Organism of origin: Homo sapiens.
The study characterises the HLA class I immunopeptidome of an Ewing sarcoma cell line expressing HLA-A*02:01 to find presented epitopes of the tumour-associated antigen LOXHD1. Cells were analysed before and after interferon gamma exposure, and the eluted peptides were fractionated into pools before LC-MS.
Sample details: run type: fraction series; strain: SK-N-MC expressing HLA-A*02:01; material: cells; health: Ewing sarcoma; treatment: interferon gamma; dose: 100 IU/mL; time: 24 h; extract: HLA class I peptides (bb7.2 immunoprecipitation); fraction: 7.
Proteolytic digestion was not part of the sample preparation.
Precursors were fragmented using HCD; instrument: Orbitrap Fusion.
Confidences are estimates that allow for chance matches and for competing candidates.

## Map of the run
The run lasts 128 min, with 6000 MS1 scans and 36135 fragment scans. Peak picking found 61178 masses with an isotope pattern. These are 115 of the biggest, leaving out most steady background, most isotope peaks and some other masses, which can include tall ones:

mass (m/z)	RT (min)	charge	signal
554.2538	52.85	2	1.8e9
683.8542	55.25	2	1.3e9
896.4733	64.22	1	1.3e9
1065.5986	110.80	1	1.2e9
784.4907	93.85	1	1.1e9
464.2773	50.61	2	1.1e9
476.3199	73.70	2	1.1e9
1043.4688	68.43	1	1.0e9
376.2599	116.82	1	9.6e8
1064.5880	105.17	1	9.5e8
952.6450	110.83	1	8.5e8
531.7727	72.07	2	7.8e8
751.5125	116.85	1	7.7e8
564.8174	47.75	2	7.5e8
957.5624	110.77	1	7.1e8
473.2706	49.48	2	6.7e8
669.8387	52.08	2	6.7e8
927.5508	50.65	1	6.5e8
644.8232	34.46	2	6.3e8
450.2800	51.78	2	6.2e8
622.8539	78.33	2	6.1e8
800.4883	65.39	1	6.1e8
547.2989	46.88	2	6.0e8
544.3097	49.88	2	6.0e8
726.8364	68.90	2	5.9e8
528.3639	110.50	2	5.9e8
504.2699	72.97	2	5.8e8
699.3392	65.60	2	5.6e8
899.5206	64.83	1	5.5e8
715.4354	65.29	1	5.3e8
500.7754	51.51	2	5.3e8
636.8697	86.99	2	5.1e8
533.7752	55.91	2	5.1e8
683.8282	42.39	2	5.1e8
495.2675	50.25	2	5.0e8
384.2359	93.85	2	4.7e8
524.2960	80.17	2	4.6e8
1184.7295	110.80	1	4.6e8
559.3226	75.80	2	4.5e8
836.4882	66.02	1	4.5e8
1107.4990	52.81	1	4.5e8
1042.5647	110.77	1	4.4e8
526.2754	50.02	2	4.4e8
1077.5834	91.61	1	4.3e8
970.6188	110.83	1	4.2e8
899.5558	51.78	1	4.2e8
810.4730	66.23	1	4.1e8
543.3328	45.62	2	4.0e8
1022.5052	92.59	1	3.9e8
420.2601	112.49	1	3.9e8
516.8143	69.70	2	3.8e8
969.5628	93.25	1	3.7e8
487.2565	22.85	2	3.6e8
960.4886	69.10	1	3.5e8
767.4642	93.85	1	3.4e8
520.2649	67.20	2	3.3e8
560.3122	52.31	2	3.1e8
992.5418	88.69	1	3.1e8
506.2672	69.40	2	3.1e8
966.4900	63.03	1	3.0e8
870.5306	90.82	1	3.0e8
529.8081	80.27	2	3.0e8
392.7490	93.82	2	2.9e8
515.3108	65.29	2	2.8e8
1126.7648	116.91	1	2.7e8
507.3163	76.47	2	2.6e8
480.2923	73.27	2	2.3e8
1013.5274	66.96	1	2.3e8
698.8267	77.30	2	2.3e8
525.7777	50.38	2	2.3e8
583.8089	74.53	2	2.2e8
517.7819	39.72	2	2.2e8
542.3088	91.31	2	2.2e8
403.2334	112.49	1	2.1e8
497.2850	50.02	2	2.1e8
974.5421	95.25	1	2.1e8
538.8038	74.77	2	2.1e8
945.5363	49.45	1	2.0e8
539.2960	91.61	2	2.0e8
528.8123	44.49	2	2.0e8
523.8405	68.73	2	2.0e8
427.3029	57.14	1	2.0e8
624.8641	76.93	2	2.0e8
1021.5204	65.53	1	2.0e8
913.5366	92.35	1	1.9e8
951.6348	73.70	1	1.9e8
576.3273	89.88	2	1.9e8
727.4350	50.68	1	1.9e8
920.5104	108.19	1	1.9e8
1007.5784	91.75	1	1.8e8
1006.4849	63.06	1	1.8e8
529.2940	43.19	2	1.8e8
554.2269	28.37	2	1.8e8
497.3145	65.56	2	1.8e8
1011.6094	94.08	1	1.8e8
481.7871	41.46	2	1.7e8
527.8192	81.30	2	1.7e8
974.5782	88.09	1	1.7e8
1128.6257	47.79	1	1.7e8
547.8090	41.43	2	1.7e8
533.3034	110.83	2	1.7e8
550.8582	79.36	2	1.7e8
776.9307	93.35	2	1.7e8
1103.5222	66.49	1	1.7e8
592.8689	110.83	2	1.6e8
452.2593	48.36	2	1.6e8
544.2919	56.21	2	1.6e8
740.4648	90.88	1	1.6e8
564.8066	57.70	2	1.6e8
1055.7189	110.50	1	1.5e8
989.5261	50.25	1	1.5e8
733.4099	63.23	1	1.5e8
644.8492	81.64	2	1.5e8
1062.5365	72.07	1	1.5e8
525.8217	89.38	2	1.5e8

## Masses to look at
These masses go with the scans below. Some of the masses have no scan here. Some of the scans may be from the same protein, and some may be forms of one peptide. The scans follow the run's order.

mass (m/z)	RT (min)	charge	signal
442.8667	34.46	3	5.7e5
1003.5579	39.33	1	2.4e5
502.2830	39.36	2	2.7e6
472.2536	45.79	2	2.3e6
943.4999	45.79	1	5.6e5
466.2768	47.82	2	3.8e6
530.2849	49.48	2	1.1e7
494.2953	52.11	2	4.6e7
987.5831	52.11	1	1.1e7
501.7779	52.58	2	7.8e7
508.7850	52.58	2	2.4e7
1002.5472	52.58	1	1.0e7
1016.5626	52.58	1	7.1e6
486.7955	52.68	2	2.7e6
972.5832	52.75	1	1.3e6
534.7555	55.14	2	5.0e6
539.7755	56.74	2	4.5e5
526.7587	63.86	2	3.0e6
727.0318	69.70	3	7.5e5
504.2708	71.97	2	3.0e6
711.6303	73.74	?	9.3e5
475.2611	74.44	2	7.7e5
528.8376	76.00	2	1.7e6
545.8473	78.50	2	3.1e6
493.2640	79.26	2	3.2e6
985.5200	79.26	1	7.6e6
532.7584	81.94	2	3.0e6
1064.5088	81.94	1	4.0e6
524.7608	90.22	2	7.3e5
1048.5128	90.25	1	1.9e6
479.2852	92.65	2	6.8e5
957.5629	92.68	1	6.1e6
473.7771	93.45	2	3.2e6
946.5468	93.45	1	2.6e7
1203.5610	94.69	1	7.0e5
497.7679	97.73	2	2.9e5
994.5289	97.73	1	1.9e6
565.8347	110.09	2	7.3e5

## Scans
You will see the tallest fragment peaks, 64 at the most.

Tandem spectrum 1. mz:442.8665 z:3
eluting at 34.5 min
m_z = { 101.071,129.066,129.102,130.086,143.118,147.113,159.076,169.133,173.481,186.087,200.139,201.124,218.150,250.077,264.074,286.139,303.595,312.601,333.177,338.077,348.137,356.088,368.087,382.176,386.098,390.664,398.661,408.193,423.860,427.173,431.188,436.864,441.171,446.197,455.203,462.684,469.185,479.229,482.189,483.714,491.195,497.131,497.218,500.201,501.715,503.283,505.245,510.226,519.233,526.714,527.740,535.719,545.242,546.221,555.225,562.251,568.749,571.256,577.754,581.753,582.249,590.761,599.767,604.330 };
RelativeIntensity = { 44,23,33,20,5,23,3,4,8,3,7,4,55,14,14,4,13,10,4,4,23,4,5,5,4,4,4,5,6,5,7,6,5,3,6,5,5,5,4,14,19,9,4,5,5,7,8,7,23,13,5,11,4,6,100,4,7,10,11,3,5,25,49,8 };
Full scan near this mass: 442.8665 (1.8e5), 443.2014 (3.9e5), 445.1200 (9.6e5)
Labelled peaks: none
Call: none found

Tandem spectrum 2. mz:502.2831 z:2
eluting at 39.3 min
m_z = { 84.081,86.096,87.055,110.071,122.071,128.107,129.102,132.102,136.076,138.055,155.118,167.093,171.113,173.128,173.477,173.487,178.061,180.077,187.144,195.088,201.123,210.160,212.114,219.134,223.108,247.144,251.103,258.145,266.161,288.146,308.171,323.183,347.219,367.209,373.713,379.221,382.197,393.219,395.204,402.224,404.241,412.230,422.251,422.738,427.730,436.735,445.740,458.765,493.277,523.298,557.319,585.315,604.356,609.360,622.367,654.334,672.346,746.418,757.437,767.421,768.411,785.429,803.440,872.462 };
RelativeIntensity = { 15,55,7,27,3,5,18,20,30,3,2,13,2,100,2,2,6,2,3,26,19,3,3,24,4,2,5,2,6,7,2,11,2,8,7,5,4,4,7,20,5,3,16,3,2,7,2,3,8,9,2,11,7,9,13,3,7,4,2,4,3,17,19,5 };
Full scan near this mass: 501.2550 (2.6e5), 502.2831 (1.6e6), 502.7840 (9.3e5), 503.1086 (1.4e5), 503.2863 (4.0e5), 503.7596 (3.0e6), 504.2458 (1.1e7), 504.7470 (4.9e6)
Labelled peaks: 132.102 y1; 219.134 y2; 382.197 y3; 609.360 y5; 746.418 y6; 373.713 y6(2+); 803.440 y7; 402.224 y7(2+); 458.765 y8(2+); 201.123 b2; 258.145 b3; 395.204 b4; 523.298 b5; 622.367 b6; 785.429 b7; 393.219 b7(2+); 872.462 b8; 436.735 b8(2+); 604.356 b6-18; 767.421 b7-18; 768.411 b7-17; 427.730 b8-18(2+); 173.128 a2; 367.209 a4; 757.437 a7; 493.277 prec-18(2+); 167.093 internal GH-28; 171.113 internal LG; 195.088 internal GH; 223.108 internal YS-28; 251.103 internal YS; 266.161 internal HK; 308.171 internal LGH; 323.183 internal GHK; 422.251 internal GHKV; 84.081 immonium K-17; 86.096 immonium L/I; 110.071 immonium H; 136.076 immonium Y
Call: SLGHKVYSL 0.99

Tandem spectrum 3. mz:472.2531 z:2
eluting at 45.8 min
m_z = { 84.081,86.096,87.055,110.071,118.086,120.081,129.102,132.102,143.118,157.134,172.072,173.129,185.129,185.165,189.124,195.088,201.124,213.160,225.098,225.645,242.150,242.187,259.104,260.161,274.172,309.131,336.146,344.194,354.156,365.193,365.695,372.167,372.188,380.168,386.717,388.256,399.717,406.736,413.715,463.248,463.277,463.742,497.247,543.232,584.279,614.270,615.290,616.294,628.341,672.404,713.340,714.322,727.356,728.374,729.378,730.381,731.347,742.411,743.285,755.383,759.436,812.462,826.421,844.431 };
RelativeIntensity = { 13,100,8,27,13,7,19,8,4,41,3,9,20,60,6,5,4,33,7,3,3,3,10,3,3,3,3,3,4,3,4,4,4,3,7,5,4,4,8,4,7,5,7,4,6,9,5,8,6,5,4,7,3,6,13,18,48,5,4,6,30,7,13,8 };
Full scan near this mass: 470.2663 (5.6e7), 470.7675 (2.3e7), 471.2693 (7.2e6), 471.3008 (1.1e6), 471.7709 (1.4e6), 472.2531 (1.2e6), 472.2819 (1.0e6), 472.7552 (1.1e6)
Labelled peaks: 118.086 y1; 189.124 y2; 497.247 y5; 584.279 y6; 731.347 y7; 844.431 y8; 213.160 b2; 755.383 b7; 826.421 b8; 413.715 b8(2+); 713.340 y7-18; 714.322 y7-17; 185.165 a2; 463.248 prec-18(2+); 463.742 prec-17(2+); 172.072 internal GN; 195.088 internal HG; 225.098 internal SH; 309.131 internal HGN; 354.156 internal FSH-18; 372.167 internal FSH; 380.168 internal HGNA; 86.096 immonium L/I; 87.055 immonium N; 110.071 immonium H; 120.081 immonium F
Call: VLFSHGNAV 0.99
Likely interfering peptide: ALSGNLKQL [z=2] - 132.102 y1; 185.129 b2; 260.161 y2; 388.256 y3; 672.404 y6; 759.436 y7; 812.462 b8

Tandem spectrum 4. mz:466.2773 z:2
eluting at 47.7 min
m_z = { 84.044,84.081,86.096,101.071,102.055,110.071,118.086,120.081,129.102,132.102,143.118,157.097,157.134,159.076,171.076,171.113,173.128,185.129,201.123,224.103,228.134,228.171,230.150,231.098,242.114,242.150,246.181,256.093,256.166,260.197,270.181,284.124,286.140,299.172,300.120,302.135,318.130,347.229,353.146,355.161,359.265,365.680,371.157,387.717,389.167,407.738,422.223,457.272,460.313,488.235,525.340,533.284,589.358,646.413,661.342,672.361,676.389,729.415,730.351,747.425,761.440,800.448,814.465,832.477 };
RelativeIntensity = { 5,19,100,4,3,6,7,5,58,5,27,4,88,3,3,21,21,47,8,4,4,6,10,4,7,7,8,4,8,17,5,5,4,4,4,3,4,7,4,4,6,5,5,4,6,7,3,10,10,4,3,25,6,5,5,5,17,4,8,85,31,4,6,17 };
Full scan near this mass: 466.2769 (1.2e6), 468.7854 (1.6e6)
Labelled peaks: 118.086 y1; 246.181 y2; 347.229 y3; 460.313 y4; 646.413 y6; 761.440 y7; 832.477 y8; 171.113 b2; 286.140 b3; 814.465 b8; 407.738 b8(2+); 228.171 y2-18; 355.161 b4-18; 143.118 a2; 457.272 prec-18(2+); 284.124 internal DSV-18; 302.135 internal DSV; 84.081 immonium K-17; 86.096 immonium L/I
Call: VADSVLTKV 0.99

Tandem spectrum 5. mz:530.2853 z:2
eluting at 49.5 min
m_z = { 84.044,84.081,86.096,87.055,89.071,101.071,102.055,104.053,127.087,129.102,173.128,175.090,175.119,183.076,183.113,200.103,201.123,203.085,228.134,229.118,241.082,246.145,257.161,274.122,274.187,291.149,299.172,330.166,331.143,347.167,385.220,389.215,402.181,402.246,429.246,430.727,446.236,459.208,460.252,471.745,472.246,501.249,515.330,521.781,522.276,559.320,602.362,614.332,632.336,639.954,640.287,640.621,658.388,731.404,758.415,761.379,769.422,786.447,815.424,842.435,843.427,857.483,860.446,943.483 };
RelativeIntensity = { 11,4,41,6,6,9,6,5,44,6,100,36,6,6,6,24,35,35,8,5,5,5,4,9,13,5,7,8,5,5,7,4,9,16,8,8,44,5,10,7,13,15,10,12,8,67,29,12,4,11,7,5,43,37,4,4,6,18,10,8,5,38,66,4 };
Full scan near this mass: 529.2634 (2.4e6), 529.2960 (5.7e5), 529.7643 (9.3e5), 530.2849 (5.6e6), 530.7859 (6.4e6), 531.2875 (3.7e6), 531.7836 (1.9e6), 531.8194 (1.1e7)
Labelled peaks: 274.187 y2; 389.215 y3; 446.236 y4; 559.320 y5; 658.388 y6; 786.447 y7; 857.483 y8; 429.246 y8(2+); 203.085 b2; 274.122 b3; 402.181 b4; 501.249 b5; 614.332 b6; 471.745 b9(2+); 257.161 y2-17; 769.422 y7-17; 175.090 a2; 200.103 internal AQ; 228.134 internal QV; 299.172 internal AQV; 331.143 internal MAQ; 84.044 immonium Q-17; 86.096 immonium L/I; 101.071 immonium Q; 104.053 immonium M
Call: AMAQVIGDRV 0.99
Likely interfering peptide: SLEESIRQV [z=2] - 201.123 b2; 246.145 y2; 330.166 b3; 402.246 y3; 459.208 b4; 515.330 y4; 602.362 y5; 731.404 y6; 815.424 b7; 860.446 y7; 943.483 b8

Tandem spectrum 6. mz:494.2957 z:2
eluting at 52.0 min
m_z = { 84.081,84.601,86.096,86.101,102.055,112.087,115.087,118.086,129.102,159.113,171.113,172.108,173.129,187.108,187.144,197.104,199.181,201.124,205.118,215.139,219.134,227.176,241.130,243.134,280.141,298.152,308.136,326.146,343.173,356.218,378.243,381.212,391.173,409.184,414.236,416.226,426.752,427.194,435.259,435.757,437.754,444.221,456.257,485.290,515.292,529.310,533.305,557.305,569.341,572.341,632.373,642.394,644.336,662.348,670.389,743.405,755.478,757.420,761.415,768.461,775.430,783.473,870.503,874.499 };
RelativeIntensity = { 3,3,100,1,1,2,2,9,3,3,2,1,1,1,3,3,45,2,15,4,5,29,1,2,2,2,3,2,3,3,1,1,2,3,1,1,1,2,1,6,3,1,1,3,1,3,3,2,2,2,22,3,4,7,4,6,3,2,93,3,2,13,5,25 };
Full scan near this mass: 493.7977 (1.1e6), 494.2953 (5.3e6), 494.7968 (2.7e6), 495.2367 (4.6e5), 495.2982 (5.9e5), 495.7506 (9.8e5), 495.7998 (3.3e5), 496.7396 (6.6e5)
Labelled peaks: 118.086 y1; 205.118 y2; 632.373 y6; 761.415 y7; 381.212 y7(2+); 874.499 y8; 437.754 y8(2+); 227.176 b2; 356.218 b3; 569.341 b5; 670.389 b6; 783.473 b7; 870.503 b8; 435.757 b8(2+); 187.108 y2-18; 743.405 y7-18; 426.752 b8-18(2+); 199.181 a2; 642.394 a6; 755.478 a7; 485.290 prec-18(2+); 173.129 internal IS-28; 187.144 internal TI-28; 201.124 internal IS; 215.139 internal TI; 243.134 internal LE; 343.173 internal EGR; 444.221 internal EGRT; 456.257 internal LEGR; 86.096 immonium L/I; 102.055 immonium E; 112.087 immonium R-17
Call: ILEGRTISV 0.99

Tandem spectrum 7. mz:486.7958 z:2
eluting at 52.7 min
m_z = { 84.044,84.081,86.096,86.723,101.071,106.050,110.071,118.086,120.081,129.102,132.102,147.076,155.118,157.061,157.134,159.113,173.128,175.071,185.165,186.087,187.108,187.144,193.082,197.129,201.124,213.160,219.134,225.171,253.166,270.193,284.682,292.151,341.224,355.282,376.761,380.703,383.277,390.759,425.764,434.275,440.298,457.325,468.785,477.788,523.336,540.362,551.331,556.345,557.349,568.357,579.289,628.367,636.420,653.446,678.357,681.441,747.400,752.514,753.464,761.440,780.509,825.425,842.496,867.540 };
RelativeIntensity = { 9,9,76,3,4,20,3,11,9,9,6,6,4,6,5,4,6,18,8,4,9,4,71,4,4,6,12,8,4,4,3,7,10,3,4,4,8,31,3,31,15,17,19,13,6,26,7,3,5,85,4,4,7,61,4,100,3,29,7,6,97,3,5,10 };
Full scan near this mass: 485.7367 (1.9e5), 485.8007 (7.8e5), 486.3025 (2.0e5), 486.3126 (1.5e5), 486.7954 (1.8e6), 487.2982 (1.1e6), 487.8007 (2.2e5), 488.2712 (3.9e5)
Labelled peaks: 106.050 y1; 193.082 y2; 292.151 y3; 270.193 b2; 383.277 b3; 440.298 b4; 568.357 b5; 284.682 b5(2+); 681.441 b6; 341.224 b6(2+); 780.509 b7; 390.759 b7(2+); 867.540 b8; 434.275 b8(2+); 175.071 y2-18; 253.166 b2-17; 551.331 b5-17; 425.764 b8-17(2+); 355.282 a3; 540.362 a5; 653.446 a6; 752.514 a7; 477.788 prec-18(2+); 159.113 internal VS-28; 185.165 internal IV-28; 186.087 internal GQ; 187.108 internal VS; 213.160 internal IV; 84.044 immonium Q-17; 86.096 immonium L/I; 101.071 immonium Q
Call: RLIGQIVSS 0.99

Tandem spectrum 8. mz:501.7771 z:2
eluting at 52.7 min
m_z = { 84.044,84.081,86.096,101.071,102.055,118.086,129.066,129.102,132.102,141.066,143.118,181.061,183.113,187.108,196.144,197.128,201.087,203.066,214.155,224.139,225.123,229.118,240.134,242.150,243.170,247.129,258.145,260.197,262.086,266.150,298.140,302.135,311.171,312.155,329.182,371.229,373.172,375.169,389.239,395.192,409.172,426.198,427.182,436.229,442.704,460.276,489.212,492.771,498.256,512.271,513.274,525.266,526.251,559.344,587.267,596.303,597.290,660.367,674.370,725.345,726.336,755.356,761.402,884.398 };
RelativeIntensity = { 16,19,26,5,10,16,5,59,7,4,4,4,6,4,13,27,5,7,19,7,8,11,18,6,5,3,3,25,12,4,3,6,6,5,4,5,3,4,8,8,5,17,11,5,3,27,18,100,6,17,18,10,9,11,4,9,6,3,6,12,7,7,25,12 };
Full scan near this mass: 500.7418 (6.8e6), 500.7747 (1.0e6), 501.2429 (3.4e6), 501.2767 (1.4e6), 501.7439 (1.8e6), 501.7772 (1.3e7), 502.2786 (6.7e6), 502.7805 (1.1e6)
Labelled peaks: 132.102 y1; 260.197 y2; 389.239 y3; 460.276 y4; 559.344 y5; 674.370 y6; 761.402 y7; 242.150 b2; 329.182 b3; 436.229 b8(2+); 243.170 y2-17; 371.229 y3-18; 224.139 b2-18; 225.123 b2-17; 311.171 b3-18; 312.155 b3-17; 426.198 b4-18; 427.182 b4-17; 525.266 b5-18; 526.251 b5-17; 596.303 b6-18; 597.290 b6-17; 725.345 b7-18; 726.336 b7-17; 101.071 a1; 214.155 a2; 492.771 prec-18(2+); 201.087 internal AE; 203.066 internal SD; 240.134 internal EK-18; 258.145 internal EK; 302.135 internal SDV; 373.172 internal SDVA; 84.044 immonium E-18; 84.081 immonium K-17; 86.096 immonium L/I; 102.055 immonium E
Call: QLSDVAEKL 0.99

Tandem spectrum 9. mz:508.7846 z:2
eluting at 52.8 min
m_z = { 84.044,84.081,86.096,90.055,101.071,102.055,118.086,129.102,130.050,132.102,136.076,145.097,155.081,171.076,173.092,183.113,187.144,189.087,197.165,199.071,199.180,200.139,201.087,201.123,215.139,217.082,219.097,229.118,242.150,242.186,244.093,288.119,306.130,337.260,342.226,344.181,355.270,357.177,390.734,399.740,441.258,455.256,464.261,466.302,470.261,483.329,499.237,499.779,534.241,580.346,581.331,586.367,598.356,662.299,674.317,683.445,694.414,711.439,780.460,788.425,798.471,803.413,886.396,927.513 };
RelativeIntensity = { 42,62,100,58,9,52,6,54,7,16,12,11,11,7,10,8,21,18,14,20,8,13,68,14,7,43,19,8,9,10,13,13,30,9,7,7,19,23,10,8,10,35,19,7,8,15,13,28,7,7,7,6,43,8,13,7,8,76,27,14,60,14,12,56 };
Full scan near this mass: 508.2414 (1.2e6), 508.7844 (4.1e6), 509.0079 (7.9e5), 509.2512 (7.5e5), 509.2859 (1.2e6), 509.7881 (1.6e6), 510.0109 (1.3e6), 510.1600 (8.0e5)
Labelled peaks: 90.055 y1; 219.097 y2; 306.130 y3; 534.241 y5; 662.299 y6; 242.186 b2; 355.270 b3; 483.329 b4; 598.356 b5; 711.439 b6; 798.471 b7; 399.740 b7(2+); 927.513 b8; 464.261 b8(2+); 201.087 y2-18; 288.119 y3-18; 337.260 b3-18; 466.302 b4-17; 580.346 b5-18; 581.331 b5-17; 694.414 b6-17; 780.460 b7-18; 390.734 b7-18(2+); 455.256 b8-18(2+); 683.445 a6; 499.779 prec-18(2+); 183.113 internal IS-18; 189.087 internal SE-28; 199.071 internal SE-18; 201.123 internal IS; 217.082 internal SE; 229.118 internal DI; 242.150 internal LQ; 244.093 internal QD; 357.177 internal LQD; 470.261 internal LLQD; 84.044 immonium E-18; 84.081 immonium K-17; 86.096 immonium L/I; 101.071 immonium Q; 102.055 immonium E
Call: KLLQDISEA 0.99

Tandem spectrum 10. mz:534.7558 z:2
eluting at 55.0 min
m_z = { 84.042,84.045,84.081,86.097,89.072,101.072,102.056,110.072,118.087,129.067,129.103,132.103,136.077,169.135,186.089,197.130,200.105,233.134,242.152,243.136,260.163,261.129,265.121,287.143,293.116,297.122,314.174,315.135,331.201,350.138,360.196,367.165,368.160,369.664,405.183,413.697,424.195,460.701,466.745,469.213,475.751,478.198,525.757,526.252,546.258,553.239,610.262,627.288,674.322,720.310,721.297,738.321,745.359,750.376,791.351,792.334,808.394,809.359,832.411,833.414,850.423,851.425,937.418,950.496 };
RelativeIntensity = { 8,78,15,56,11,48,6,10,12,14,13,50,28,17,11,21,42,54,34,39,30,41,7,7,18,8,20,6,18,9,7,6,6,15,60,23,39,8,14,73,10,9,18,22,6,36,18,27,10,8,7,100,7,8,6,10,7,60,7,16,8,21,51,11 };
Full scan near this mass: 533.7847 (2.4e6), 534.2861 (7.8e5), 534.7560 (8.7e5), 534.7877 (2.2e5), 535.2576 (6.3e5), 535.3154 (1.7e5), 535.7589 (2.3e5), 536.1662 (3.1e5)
Labelled peaks: 132.103 y1; 260.163 y2; 331.201 y3; 808.394 y7; 261.129 b2; 424.195 b3; 553.239 b4; 610.262 b5; 738.321 b6; 809.359 b7; 937.418 b8; 242.152 y2-18; 243.136 y2-17; 314.174 y3-17; 197.130 b2-64; 360.196 b3-64; 546.258 b5-64; 674.322 b6-64; 720.310 b6-18; 721.297 b6-17; 745.359 b7-64; 791.351 b7-18; 792.334 b7-17; 233.134 a2; 525.757 prec-18(2+); 526.252 prec-17(2+); 186.089 internal GQ; 200.105 internal QA; 265.121 internal YE-28; 293.116 internal YE; 297.122 internal EGQ-18; 315.135 internal EGQ; 350.138 internal YEG; 478.198 internal YEGQ; 84.045 immonium E-18; 86.097 immonium L/I; 101.072 immonium Q; 102.056 immonium E; 136.077 immonium Y
Call: M[+15.9949]IYEGQAQL 0.99

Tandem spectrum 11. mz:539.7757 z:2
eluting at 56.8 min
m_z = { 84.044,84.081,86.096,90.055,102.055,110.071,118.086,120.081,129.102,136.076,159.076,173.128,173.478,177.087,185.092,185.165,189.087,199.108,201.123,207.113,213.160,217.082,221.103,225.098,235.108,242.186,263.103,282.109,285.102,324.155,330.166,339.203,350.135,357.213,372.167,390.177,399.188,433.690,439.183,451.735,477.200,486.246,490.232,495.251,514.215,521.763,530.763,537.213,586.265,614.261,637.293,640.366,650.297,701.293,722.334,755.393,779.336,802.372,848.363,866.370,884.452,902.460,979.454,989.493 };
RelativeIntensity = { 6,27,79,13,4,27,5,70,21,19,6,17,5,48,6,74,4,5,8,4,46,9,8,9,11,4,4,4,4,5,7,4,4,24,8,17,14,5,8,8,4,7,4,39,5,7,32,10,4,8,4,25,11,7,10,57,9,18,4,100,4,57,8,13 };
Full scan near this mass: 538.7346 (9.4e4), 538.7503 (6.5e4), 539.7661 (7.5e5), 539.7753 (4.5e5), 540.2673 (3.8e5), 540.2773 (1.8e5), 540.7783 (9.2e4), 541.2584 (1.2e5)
Labelled peaks: 90.055 y1; 177.087 y2; 324.155 y3; 439.183 y4; 722.334 y7; 242.186 b2; 357.213 b3; 640.366 b6; 755.393 b7; 902.460 b8; 451.735 b8(2+); 989.493 b9; 495.251 b9(2+); 159.076 y2-18; 339.203 b3-18; 884.452 b8-18; 486.246 b9-18(2+); 530.763 prec-18(2+); 185.092 internal PS; 207.113 internal FS-28; 235.108 internal FS; 263.103 internal DF; 350.135 internal DFS; 399.188 internal DPSV; 84.081 immonium K-17; 86.096 immonium L/I; 120.081 immonium F
Call: KLDPSVDFSA 0.99
Likely interfering peptide: VLSEIM[+15.9949]HSF [z=2] - 213.160 b2; 390.177 y3; 537.213 y4; 650.297 y5; 779.336 y6; 866.370 y7; 979.454 y8

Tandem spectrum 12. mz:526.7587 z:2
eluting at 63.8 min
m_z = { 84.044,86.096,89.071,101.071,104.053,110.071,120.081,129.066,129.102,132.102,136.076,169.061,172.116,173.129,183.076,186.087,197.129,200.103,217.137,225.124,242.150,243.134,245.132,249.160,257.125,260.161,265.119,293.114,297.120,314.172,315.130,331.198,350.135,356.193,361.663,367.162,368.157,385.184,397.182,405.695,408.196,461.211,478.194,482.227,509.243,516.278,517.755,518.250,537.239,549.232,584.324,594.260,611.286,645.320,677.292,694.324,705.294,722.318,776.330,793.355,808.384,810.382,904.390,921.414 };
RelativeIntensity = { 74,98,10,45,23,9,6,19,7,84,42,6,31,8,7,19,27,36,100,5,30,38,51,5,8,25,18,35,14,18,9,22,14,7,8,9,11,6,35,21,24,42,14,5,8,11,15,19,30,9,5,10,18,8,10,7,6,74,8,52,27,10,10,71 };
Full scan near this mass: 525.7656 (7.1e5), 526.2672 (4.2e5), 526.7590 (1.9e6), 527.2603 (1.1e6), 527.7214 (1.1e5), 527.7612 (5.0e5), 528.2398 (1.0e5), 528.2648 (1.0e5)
Compared with scan 10, this peptide measures about 15.99 Da lighter. Shared peaks include scan 10's y1, y2, y3 and y7. Shifted by that mass: that scan's b2 to 245.132, b3 to 408.196, b4 to 537.239, b5 to 594.260, b6 to 722.318.
Labelled peaks: 132.102 y1; 260.161 y2; 331.198 y3; 516.278 y5; 645.320 y6; 808.384 y7; 245.132 b2; 408.196 b3; 537.239 b4; 594.260 b5; 722.318 b6; 793.355 b7; 921.414 b8; 242.150 y2-18; 243.134 y2-17; 314.172 y3-17; 705.294 b6-17; 776.330 b7-17; 904.390 b8-17; 217.137 a2; 509.243 a4; 694.324 a6; 517.755 prec-18(2+); 518.250 prec-17(2+); 186.087 internal GQ; 200.103 internal QA; 257.125 internal GQA; 265.119 internal YE-28; 293.114 internal YE; 297.120 internal EGQ-18; 315.130 internal EGQ; 350.135 internal YEG; 385.184 internal GQAQ; 478.194 internal YEGQ; 84.044 immonium E-18; 86.096 immonium L/I; 101.071 immonium Q; 104.053 immonium M; 136.076 immonium Y
Call: MIYEGQAQL 0.99

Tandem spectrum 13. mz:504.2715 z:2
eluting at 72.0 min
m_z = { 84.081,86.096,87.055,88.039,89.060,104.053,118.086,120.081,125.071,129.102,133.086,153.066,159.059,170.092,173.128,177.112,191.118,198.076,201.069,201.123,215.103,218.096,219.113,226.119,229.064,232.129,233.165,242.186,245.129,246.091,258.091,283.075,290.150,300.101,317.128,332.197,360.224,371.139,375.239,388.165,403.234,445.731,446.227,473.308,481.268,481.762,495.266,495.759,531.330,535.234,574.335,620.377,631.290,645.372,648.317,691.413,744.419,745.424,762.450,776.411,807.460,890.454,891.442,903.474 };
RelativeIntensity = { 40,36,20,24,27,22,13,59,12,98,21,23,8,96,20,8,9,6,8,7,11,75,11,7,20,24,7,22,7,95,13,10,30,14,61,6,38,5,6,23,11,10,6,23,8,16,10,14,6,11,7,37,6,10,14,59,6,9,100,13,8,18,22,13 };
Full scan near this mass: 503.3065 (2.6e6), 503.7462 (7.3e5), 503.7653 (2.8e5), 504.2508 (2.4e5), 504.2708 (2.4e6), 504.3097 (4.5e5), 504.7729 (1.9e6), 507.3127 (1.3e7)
Labelled peaks: 118.086 y1; 232.129 y2; 360.224 y3; 473.308 y4; 620.377 y5; 691.413 y6; 762.450 y7; 246.091 b2; 317.128 b3; 388.165 b4; 535.234 b5; 648.317 b6; 776.411 b7; 890.454 b8; 445.731 b8(2+); 215.103 y2-17; 745.424 y7-17; 229.064 b2-17; 300.101 b3-17; 371.139 b4-17; 631.290 b6-17; 87.055 a1; 218.096 a2; 495.266 prec-18(2+); 495.759 prec-17(2+); 191.118 internal AF-28; 219.113 internal AF; 242.186 internal LK; 290.150 internal AAF; 332.197 internal AFL; 403.234 internal AAFL; 84.081 immonium K-17; 86.096 immonium L/I; 104.053 immonium M; 120.081 immonium F
Call: NMAAFLKNV 0.99

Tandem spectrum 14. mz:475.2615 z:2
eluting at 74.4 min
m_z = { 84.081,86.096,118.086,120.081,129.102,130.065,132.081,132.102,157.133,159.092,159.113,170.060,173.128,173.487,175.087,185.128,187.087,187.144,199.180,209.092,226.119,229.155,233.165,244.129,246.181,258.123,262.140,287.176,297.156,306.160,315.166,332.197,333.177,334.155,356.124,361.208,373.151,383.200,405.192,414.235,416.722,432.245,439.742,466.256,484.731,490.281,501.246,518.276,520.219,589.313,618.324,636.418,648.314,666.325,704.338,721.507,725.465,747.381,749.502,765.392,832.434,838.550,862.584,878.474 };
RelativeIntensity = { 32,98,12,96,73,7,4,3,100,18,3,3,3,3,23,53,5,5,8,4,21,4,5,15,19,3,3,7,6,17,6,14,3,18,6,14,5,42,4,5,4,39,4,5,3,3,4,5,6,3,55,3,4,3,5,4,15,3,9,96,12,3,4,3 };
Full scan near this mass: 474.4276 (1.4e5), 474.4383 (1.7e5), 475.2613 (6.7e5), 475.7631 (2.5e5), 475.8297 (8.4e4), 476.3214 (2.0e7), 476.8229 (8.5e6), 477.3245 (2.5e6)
Labelled peaks: 118.086 y1; 246.181 y2; 361.208 y3; 432.245 y4; 618.324 y5; 765.392 y6; 383.200 y6(2+); 878.474 y7; 439.742 y7(2+); 185.128 b2; 332.197 b3; 518.276 b4; 589.313 b5; 704.338 b6; 832.434 b7; 416.722 b7(2+); 229.155 y2-17; 414.235 y4-18; 747.381 y6-18; 157.133 a2; 490.281 a4; 466.256 prec-18(2+); 244.129 internal DK; 258.123 internal WA; 306.160 internal FW-28; 315.166 internal ADK; 334.155 internal FW; 373.151 internal WAD; 405.192 internal FWA; 501.246 internal WADK; 520.219 internal FWAD; 84.081 immonium K-17; 86.096 immonium L/I; 120.081 immonium F; 159.092 immonium W
Call: ALFWADKV 0.99

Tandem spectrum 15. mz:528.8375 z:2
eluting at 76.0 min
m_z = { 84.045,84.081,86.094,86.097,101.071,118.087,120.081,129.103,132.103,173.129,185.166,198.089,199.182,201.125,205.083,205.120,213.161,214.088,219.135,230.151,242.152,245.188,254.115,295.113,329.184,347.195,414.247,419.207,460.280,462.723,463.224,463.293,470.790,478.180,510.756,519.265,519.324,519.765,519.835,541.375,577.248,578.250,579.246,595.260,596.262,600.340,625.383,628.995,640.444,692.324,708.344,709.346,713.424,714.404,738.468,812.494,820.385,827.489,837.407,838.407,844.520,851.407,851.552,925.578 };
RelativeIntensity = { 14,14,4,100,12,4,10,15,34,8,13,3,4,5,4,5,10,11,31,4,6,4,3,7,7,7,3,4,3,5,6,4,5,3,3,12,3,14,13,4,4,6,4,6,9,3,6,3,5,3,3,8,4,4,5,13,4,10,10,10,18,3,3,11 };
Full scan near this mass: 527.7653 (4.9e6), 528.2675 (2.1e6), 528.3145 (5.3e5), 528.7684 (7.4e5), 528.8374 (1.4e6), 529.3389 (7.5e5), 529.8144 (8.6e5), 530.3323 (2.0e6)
Labelled peaks: 132.103 y1; 245.188 y2; 844.520 y8; 213.161 b2; 541.375 b5; 640.444 b6; 812.494 b8; 925.578 b9; 463.293 b9(2+); 827.489 y8-17; 414.247 y8-17(2+); 470.790 y9-17(2+); 185.166 a2; 519.835 prec-18(2+); 230.151 internal TK; 84.081 immonium K-17; 86.097 immonium L/I
Call: VLTKVVGDLL 0.99

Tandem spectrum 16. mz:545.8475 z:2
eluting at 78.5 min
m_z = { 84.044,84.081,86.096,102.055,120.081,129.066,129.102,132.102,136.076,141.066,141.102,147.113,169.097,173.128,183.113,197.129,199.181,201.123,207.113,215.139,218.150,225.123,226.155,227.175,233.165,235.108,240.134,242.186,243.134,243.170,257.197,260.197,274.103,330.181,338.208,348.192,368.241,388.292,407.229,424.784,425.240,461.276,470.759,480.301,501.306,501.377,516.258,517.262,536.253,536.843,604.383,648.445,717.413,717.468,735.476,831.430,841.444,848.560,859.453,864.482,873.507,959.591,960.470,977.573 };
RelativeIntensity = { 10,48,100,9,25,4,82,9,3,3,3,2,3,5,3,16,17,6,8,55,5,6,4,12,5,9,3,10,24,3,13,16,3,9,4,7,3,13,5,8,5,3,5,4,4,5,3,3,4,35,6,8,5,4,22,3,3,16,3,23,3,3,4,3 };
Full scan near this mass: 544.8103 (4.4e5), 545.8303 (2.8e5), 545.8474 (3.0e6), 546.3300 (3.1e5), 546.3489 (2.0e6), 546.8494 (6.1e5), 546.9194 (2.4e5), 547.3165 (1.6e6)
Labelled peaks: 132.102 y1; 260.197 y2; 388.292 y3; 501.377 y4; 648.445 y5; 735.476 y6; 368.241 y6(2+); 848.560 y7; 424.784 y7(2+); 243.134 b2; 959.591 b8; 480.301 b8(2+); 242.186 y2-18; 243.170 y2-17; 717.468 y6-18; 225.123 b2-18; 338.208 b3-18; 425.240 b4-18; 102.055 a1; 215.139 a2; 536.843 prec-18(2+); 173.128 internal LS-28; 183.113 internal LS-18; 201.123 internal LS; 207.113 internal SF-28; 235.108 internal SF; 257.197 internal KK; 330.181 internal LSF-18; 348.192 internal LSF; 84.044 immonium E-18; 84.081 immonium K-17; 86.096 immonium L/I; 120.081 immonium F
Call: ELLSFIKKL 0.99
Likely interfering peptide: ILFSEGLIKA [z=2] - 218.150 y2; 227.175 b2; 461.276 b4; 717.413 y7; 864.482 y8; 873.507 b8; 977.573 y9

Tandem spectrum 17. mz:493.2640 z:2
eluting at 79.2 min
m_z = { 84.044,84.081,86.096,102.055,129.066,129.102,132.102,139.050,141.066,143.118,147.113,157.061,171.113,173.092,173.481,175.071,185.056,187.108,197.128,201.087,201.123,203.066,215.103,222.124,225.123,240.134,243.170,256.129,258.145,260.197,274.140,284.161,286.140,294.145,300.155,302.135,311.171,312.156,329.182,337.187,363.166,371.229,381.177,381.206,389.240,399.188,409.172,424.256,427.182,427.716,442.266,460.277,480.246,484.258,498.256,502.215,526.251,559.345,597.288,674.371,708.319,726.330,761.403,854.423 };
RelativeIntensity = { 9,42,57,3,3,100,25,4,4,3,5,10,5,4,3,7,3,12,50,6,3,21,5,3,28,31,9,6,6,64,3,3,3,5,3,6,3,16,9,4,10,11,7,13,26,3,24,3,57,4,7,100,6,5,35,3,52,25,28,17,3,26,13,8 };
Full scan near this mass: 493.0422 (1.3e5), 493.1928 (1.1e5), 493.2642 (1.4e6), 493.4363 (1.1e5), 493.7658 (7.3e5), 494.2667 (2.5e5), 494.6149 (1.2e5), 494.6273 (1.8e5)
Against scan 8, this peptide measures about 17.03 Da lighter. The peaks in common include scan 8's y1, y2, y3, y4, y5, y6 and y7. Shifted by that mass, divided by the ion's charge: that scan's b2 to 225.123, b3 to 312.156, b8(2+) to 427.716.
Labelled peaks: 132.102 y1; 260.197 y2; 389.240 y3; 460.277 y4; 559.345 y5; 674.371 y6; 761.403 y7; 381.206 y7(2+); 225.123 b2; 312.156 b3; 427.182 b4; 526.251 b5; 597.288 b6; 726.330 b7; 854.423 b8; 427.716 b8(2+); 243.170 y2-17; 371.229 y3-18; 442.266 y4-18; 294.145 b3-18; 409.172 b4-18; 708.319 b7-18; 84.044 a1; 197.128 a2; 284.161 a3; 399.188 a4; 498.256 a5; 484.258 prec-18(2+); 143.118 internal VA-28; 171.113 internal VA; 173.092 internal AE-28; 175.071 internal SD-28; 185.056 internal SD-18; 187.108 internal DV-28; 201.087 internal AE; 201.123 internal LS; 203.066 internal SD; 215.103 internal DV; 240.134 internal EK-18; 258.145 internal EK; 286.140 internal DVA; 300.155 internal VAE; 302.135 internal SDV; 311.171 internal AEK-18; 329.182 internal AEK; 84.081 immonium K-17; 86.096 immonium L/I; 102.055 immonium E
Call: [-17.0265]-QLSDVAEKL 0.99

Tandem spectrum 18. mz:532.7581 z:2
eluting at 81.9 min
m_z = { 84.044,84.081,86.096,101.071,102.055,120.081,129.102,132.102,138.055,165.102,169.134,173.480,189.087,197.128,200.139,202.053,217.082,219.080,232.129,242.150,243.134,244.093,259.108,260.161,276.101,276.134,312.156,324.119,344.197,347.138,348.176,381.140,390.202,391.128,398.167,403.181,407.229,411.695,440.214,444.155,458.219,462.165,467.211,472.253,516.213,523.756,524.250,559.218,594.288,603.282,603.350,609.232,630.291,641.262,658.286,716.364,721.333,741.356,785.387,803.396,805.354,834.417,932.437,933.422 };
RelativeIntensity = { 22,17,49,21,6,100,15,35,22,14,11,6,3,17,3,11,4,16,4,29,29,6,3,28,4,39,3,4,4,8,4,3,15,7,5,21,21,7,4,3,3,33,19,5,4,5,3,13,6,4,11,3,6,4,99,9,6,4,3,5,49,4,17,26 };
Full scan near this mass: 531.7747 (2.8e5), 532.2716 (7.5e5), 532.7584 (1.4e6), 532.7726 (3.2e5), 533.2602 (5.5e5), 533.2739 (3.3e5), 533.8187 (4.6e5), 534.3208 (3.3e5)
Labelled peaks: 132.102 y1; 260.161 y2; 407.229 y3; 603.350 y5; 219.080 b2; 347.138 b3; 462.165 b4; 559.218 b5; 658.286 b6; 805.354 b7; 242.150 y2-18; 243.134 y2-17; 390.202 y3-17; 398.167 b4-64; 444.155 b4-18; 594.288 b6-64; 641.262 b6-17; 741.356 b7-64; 630.291 a6; 523.756 prec-18(2+); 524.250 prec-17(2+); 169.134 internal PV-28; 197.128 internal PV; 244.093 internal QD; 276.101 internal M[+15.9949]Q; 276.134 internal FQ; 312.156 internal DPV; 344.197 internal PVF; 391.128 internal M[+15.9949]QD; 440.214 internal QDPV; 472.253 internal PVFQ; 84.044 immonium Q-17; 86.096 immonium L/I; 101.071 immonium Q; 120.081 immonium F
Call: AM[+15.9949]QDPVFQL 0.99

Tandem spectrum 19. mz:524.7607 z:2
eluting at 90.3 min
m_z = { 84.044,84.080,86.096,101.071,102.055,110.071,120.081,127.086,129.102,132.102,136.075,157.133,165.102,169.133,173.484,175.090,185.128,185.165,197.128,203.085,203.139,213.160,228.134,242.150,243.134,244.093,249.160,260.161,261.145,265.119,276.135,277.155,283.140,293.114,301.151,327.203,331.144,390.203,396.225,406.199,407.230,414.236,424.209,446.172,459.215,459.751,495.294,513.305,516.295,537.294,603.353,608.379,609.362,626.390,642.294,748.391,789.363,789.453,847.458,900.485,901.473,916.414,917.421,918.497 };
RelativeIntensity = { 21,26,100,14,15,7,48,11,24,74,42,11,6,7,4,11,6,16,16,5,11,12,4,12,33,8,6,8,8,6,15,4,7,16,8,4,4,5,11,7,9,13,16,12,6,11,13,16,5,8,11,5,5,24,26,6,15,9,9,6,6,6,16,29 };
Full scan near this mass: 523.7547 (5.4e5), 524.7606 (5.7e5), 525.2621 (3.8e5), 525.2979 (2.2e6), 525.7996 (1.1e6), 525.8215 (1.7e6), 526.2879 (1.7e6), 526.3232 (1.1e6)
Against scan 18, the neutral mass is about 15.99 Da lighter. Shared peaks include that scan's y1, y2, y3 and y5. Shifted by that mass: that scan's b2 to 203.085, b3 to 331.144, b4 to 446.172, b6 to 642.294, b7 to 789.363.
Labelled peaks: 132.102 y1; 260.161 y2; 407.230 y3; 603.353 y5; 203.085 b2; 331.144 b3; 446.172 b4; 642.294 b6; 789.363 b7; 917.421 b8; 242.150 y2-18; 243.134 y2-17; 390.203 y3-17; 175.090 a2; 84.044 immonium Q-17; 86.096 immonium L/I; 101.071 immonium Q; 120.081 immonium F
Call: AMQDPVFQL 0.99
Likely interfering peptide: VINSVIYEL [z=2] - 213.160 b2; 261.145 y2; 327.203 b3; 414.236 b4; 424.209 y3; 513.305 b5; 537.294 y4; 626.390 b6; 789.453 b7; 918.497 b8

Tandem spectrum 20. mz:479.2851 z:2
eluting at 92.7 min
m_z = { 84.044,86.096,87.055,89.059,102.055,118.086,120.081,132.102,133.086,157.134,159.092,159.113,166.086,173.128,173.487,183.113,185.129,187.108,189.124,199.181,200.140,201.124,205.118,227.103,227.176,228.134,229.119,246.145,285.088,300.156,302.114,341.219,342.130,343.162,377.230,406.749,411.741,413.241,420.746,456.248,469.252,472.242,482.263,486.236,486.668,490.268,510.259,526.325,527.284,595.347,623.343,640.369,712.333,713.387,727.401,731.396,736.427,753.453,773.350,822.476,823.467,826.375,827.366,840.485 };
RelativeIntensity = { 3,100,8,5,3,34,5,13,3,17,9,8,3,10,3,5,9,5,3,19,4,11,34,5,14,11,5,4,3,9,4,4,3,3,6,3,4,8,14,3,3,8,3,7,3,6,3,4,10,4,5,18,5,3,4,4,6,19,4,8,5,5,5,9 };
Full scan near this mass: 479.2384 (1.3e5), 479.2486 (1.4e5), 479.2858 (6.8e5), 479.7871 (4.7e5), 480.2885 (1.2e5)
Labelled peaks: 118.086 y1; 205.118 y2; 731.396 y7; 227.176 b2; 413.241 b4; 526.325 b5; 640.369 b6; 753.453 b7; 840.485 b8; 187.108 y2-18; 713.387 y7-18; 623.343 b6-17; 736.427 b7-17; 822.476 b8-18; 199.181 a2; 157.134 internal LA-28; 173.128 internal LS-28; 183.113 internal LS-18; 185.129 internal LA; 200.140 internal LN-28; 201.124 internal LS; 228.134 internal LN; 229.119 internal DL; 300.156 internal LAD; 341.219 internal LNL; 343.162 internal DLN; 456.248 internal DLNL; 86.096 immonium L/I; 87.055 immonium N
Call: ILADLNLSV 0.95

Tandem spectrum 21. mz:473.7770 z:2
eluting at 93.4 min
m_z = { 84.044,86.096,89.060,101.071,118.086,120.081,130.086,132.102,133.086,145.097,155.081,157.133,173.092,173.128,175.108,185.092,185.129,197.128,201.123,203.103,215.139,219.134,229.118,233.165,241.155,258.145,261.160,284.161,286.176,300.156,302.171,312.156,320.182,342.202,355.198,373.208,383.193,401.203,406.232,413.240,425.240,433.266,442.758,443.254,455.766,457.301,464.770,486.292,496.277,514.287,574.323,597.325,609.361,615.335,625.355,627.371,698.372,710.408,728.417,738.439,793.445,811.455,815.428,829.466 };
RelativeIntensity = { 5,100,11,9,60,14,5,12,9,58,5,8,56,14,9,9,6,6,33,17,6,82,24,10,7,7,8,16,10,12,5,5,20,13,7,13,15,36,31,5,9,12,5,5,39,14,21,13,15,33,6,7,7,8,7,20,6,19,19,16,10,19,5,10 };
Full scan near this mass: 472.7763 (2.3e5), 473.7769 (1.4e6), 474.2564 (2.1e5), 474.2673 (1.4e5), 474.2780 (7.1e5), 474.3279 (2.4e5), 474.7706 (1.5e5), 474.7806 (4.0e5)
Labelled peaks: 118.086 y1; 219.134 y2; 320.182 y3; 433.266 y4; 173.092 b2; 286.176 b3; 401.203 b4; 514.287 b5; 627.371 b6; 728.417 b7; 829.466 b8; 201.123 y2-18; 302.171 y3-18; 155.081 b2-18; 383.193 b4-18; 496.277 b5-18; 609.361 b6-18; 710.408 b7-18; 811.455 b8-18; 145.097 a2; 464.770 prec-18(2+); 157.133 internal AI-28; 175.108 internal TT-28; 185.092 internal TT-18; 185.129 internal AI; 197.128 internal LT-18; 203.103 internal TT; 215.139 internal LT; 229.118 internal ID; 300.156 internal AID; 342.202 internal IDI; 413.240 internal AIDI; 86.096 immonium L/I
Call: TAIDILTTV 0.99
Likely interfering peptide: FLAELPGSL [z=2] - 132.102 y1; 261.160 b2; 373.208 y4; 486.292 y5; 574.323 b5; 615.335 y6; 815.428 b8

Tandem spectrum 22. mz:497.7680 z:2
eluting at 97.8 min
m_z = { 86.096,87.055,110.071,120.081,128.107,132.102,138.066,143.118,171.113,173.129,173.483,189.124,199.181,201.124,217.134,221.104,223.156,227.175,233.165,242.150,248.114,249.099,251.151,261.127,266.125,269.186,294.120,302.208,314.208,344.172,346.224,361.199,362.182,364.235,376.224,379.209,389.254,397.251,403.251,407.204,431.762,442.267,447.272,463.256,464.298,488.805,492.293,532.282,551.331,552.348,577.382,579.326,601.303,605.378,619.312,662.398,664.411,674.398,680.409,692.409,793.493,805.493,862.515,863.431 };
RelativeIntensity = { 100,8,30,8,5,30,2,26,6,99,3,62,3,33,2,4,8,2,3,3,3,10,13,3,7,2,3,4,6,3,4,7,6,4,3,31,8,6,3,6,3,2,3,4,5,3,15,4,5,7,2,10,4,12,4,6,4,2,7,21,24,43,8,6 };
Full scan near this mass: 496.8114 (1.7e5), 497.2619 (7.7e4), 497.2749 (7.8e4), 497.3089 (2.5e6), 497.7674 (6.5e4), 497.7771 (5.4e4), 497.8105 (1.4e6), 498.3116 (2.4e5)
Labelled peaks: 132.102 y1; 376.224 y3; 463.256 y4; 261.127 b2; 532.282 b5; 619.312 b6; 863.431 b8; 601.303 b6-18; 86.096 immonium L/I; 120.081 immonium F
Call: M[+15.9949]LTGISPFL 0.95
Likely interfering peptide: SLLQHLIGL [z=2] - 189.124 y2; 201.124 b2; 302.208 y3; 314.208 b3; 442.267 b4; 552.348 y5; 579.326 b5; 680.409 y6; 692.409 b6; 793.493 y7; 805.493 b7; 862.515 b8

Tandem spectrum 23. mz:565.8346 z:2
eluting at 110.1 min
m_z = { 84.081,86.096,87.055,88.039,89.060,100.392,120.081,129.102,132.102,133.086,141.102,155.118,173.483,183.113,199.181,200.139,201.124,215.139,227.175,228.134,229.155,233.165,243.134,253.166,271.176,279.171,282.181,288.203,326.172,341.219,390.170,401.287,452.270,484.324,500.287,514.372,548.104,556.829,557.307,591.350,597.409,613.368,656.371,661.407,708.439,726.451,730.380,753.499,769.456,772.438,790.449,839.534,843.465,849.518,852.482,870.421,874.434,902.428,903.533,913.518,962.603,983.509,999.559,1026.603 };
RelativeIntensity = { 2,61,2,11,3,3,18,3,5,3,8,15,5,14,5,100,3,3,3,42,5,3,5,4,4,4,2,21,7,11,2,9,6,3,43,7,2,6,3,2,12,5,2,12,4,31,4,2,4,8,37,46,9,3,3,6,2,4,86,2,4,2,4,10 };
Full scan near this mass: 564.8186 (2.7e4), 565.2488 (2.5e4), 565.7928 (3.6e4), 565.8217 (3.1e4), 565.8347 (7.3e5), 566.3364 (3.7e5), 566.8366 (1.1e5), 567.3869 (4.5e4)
Labelled peaks: 132.102 y1; 288.203 y2; 401.287 y3; 514.372 y4; 661.407 y5; 790.449 y6; 903.533 y7; 452.270 y7(2+); 228.134 b2; 341.219 b3; 730.380 b6; 843.465 b7; 999.559 b8; 500.287 b8(2+); 271.176 y2-17; 597.409 y5-64; 726.451 y6-64; 772.438 y6-18; 839.534 y7-64; 87.055 a1; 200.139 a2; 556.829 prec-18(2+); 199.181 internal IL-28; 215.139 internal LE-28; 227.175 internal IL; 243.134 internal LE; 390.170 internal LEM[+15.9949]; 86.096 immonium L/I
Call: NILEM[+15.9949]LLRL 0.99

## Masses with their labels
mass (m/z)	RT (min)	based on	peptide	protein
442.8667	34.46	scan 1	unknown	-
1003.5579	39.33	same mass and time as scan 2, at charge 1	SLGHKVYSL	RNF213
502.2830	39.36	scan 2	SLGHKVYSL	RNF213
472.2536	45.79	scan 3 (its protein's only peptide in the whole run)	VLFSHGNAV	ABHD17A (rests on one peptide)
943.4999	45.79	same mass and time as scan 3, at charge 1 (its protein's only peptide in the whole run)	VLFSHGNAV	ABHD17A (rests on one peptide)
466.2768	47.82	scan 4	VADSVLTKV	RNF213
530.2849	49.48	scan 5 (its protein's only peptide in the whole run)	AMAQVIGDRV	NAAA (rests on one peptide)
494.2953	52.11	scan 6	ILEGRTISV	INTS8
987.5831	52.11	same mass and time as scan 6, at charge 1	ILEGRTISV	INTS8
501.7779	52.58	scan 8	QLSDVAEKL	RNF213
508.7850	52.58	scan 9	KLLQDISEA	RNF213
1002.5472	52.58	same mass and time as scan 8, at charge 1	QLSDVAEKL	RNF213
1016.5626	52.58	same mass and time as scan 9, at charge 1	KLLQDISEA	RNF213
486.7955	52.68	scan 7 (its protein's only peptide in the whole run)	RLIGQIVSS	TUBA1A (or a close relative) (rests on one peptide)
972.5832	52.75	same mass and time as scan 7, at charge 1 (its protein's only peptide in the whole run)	RLIGQIVSS	TUBA1A (or a close relative) (rests on one peptide)
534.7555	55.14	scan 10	M[+15.9949]IYEGQAQL	RNF213
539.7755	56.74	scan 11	KLDPSVDFSA	RNF213
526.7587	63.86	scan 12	MIYEGQAQL	RNF213
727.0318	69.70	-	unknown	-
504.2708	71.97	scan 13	NMAAFLKNV	INTS8
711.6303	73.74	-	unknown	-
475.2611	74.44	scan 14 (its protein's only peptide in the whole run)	ALFWADKV	CDC16 (rests on one peptide)
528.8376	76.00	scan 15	VLTKVVGDLL	RNF213
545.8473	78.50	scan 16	ELLSFIKKL	INTS8
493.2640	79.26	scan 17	[-17.0265]-QLSDVAEKL	RNF213
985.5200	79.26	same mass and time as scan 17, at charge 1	[-17.0265]-QLSDVAEKL	RNF213
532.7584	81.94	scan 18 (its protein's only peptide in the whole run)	AM[+15.9949]QDPVFQL	GOLGA1 (rests on one peptide)
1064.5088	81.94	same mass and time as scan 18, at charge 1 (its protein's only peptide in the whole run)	AM[+15.9949]QDPVFQL	GOLGA1 (rests on one peptide)
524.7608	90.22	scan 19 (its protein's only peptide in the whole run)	AMQDPVFQL	GOLGA1 (rests on one peptide)
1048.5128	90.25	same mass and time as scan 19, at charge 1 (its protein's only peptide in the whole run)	AMQDPVFQL	GOLGA1 (rests on one peptide)
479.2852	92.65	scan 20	ILADLNLSV	IPO9
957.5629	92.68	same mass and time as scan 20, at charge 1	ILADLNLSV	IPO9
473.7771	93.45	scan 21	TAIDILTTV	IPO9
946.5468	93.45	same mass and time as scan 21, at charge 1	TAIDILTTV	IPO9
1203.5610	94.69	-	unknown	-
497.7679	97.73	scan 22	M[+15.9949]LTGISPFL	STK17A
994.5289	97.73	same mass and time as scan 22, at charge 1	M[+15.9949]LTGISPFL	STK17A
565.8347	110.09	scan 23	NILEM[+15.9949]LLRL	RNF213

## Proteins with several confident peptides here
- Scans 2, 4, 8, 9, 10, 11, 12, 15, 17 and 23: 8 peptides of E3 ubiquitin-protein ligase RNF213 (RNF213, Q63HN8). These scans cover residues 567-575, 819-827, 1084-1097, 1405-1413, 1478-1487, 1886-1894 and 2584-2592 of its 5207 residues.
- Scans 6, 13 and 16: 3 peptides of Integrator complex subunit 8 (INTS8, Q75QN2). These scans cover residues 393-401, 438-446 and 756-764 of its 995 residues.
- Scans 20 and 21: 2 peptides of Importin-9 (IPO9, Q96P70). These scans cover residues 482-490 and 669-677 of its 1041 residues.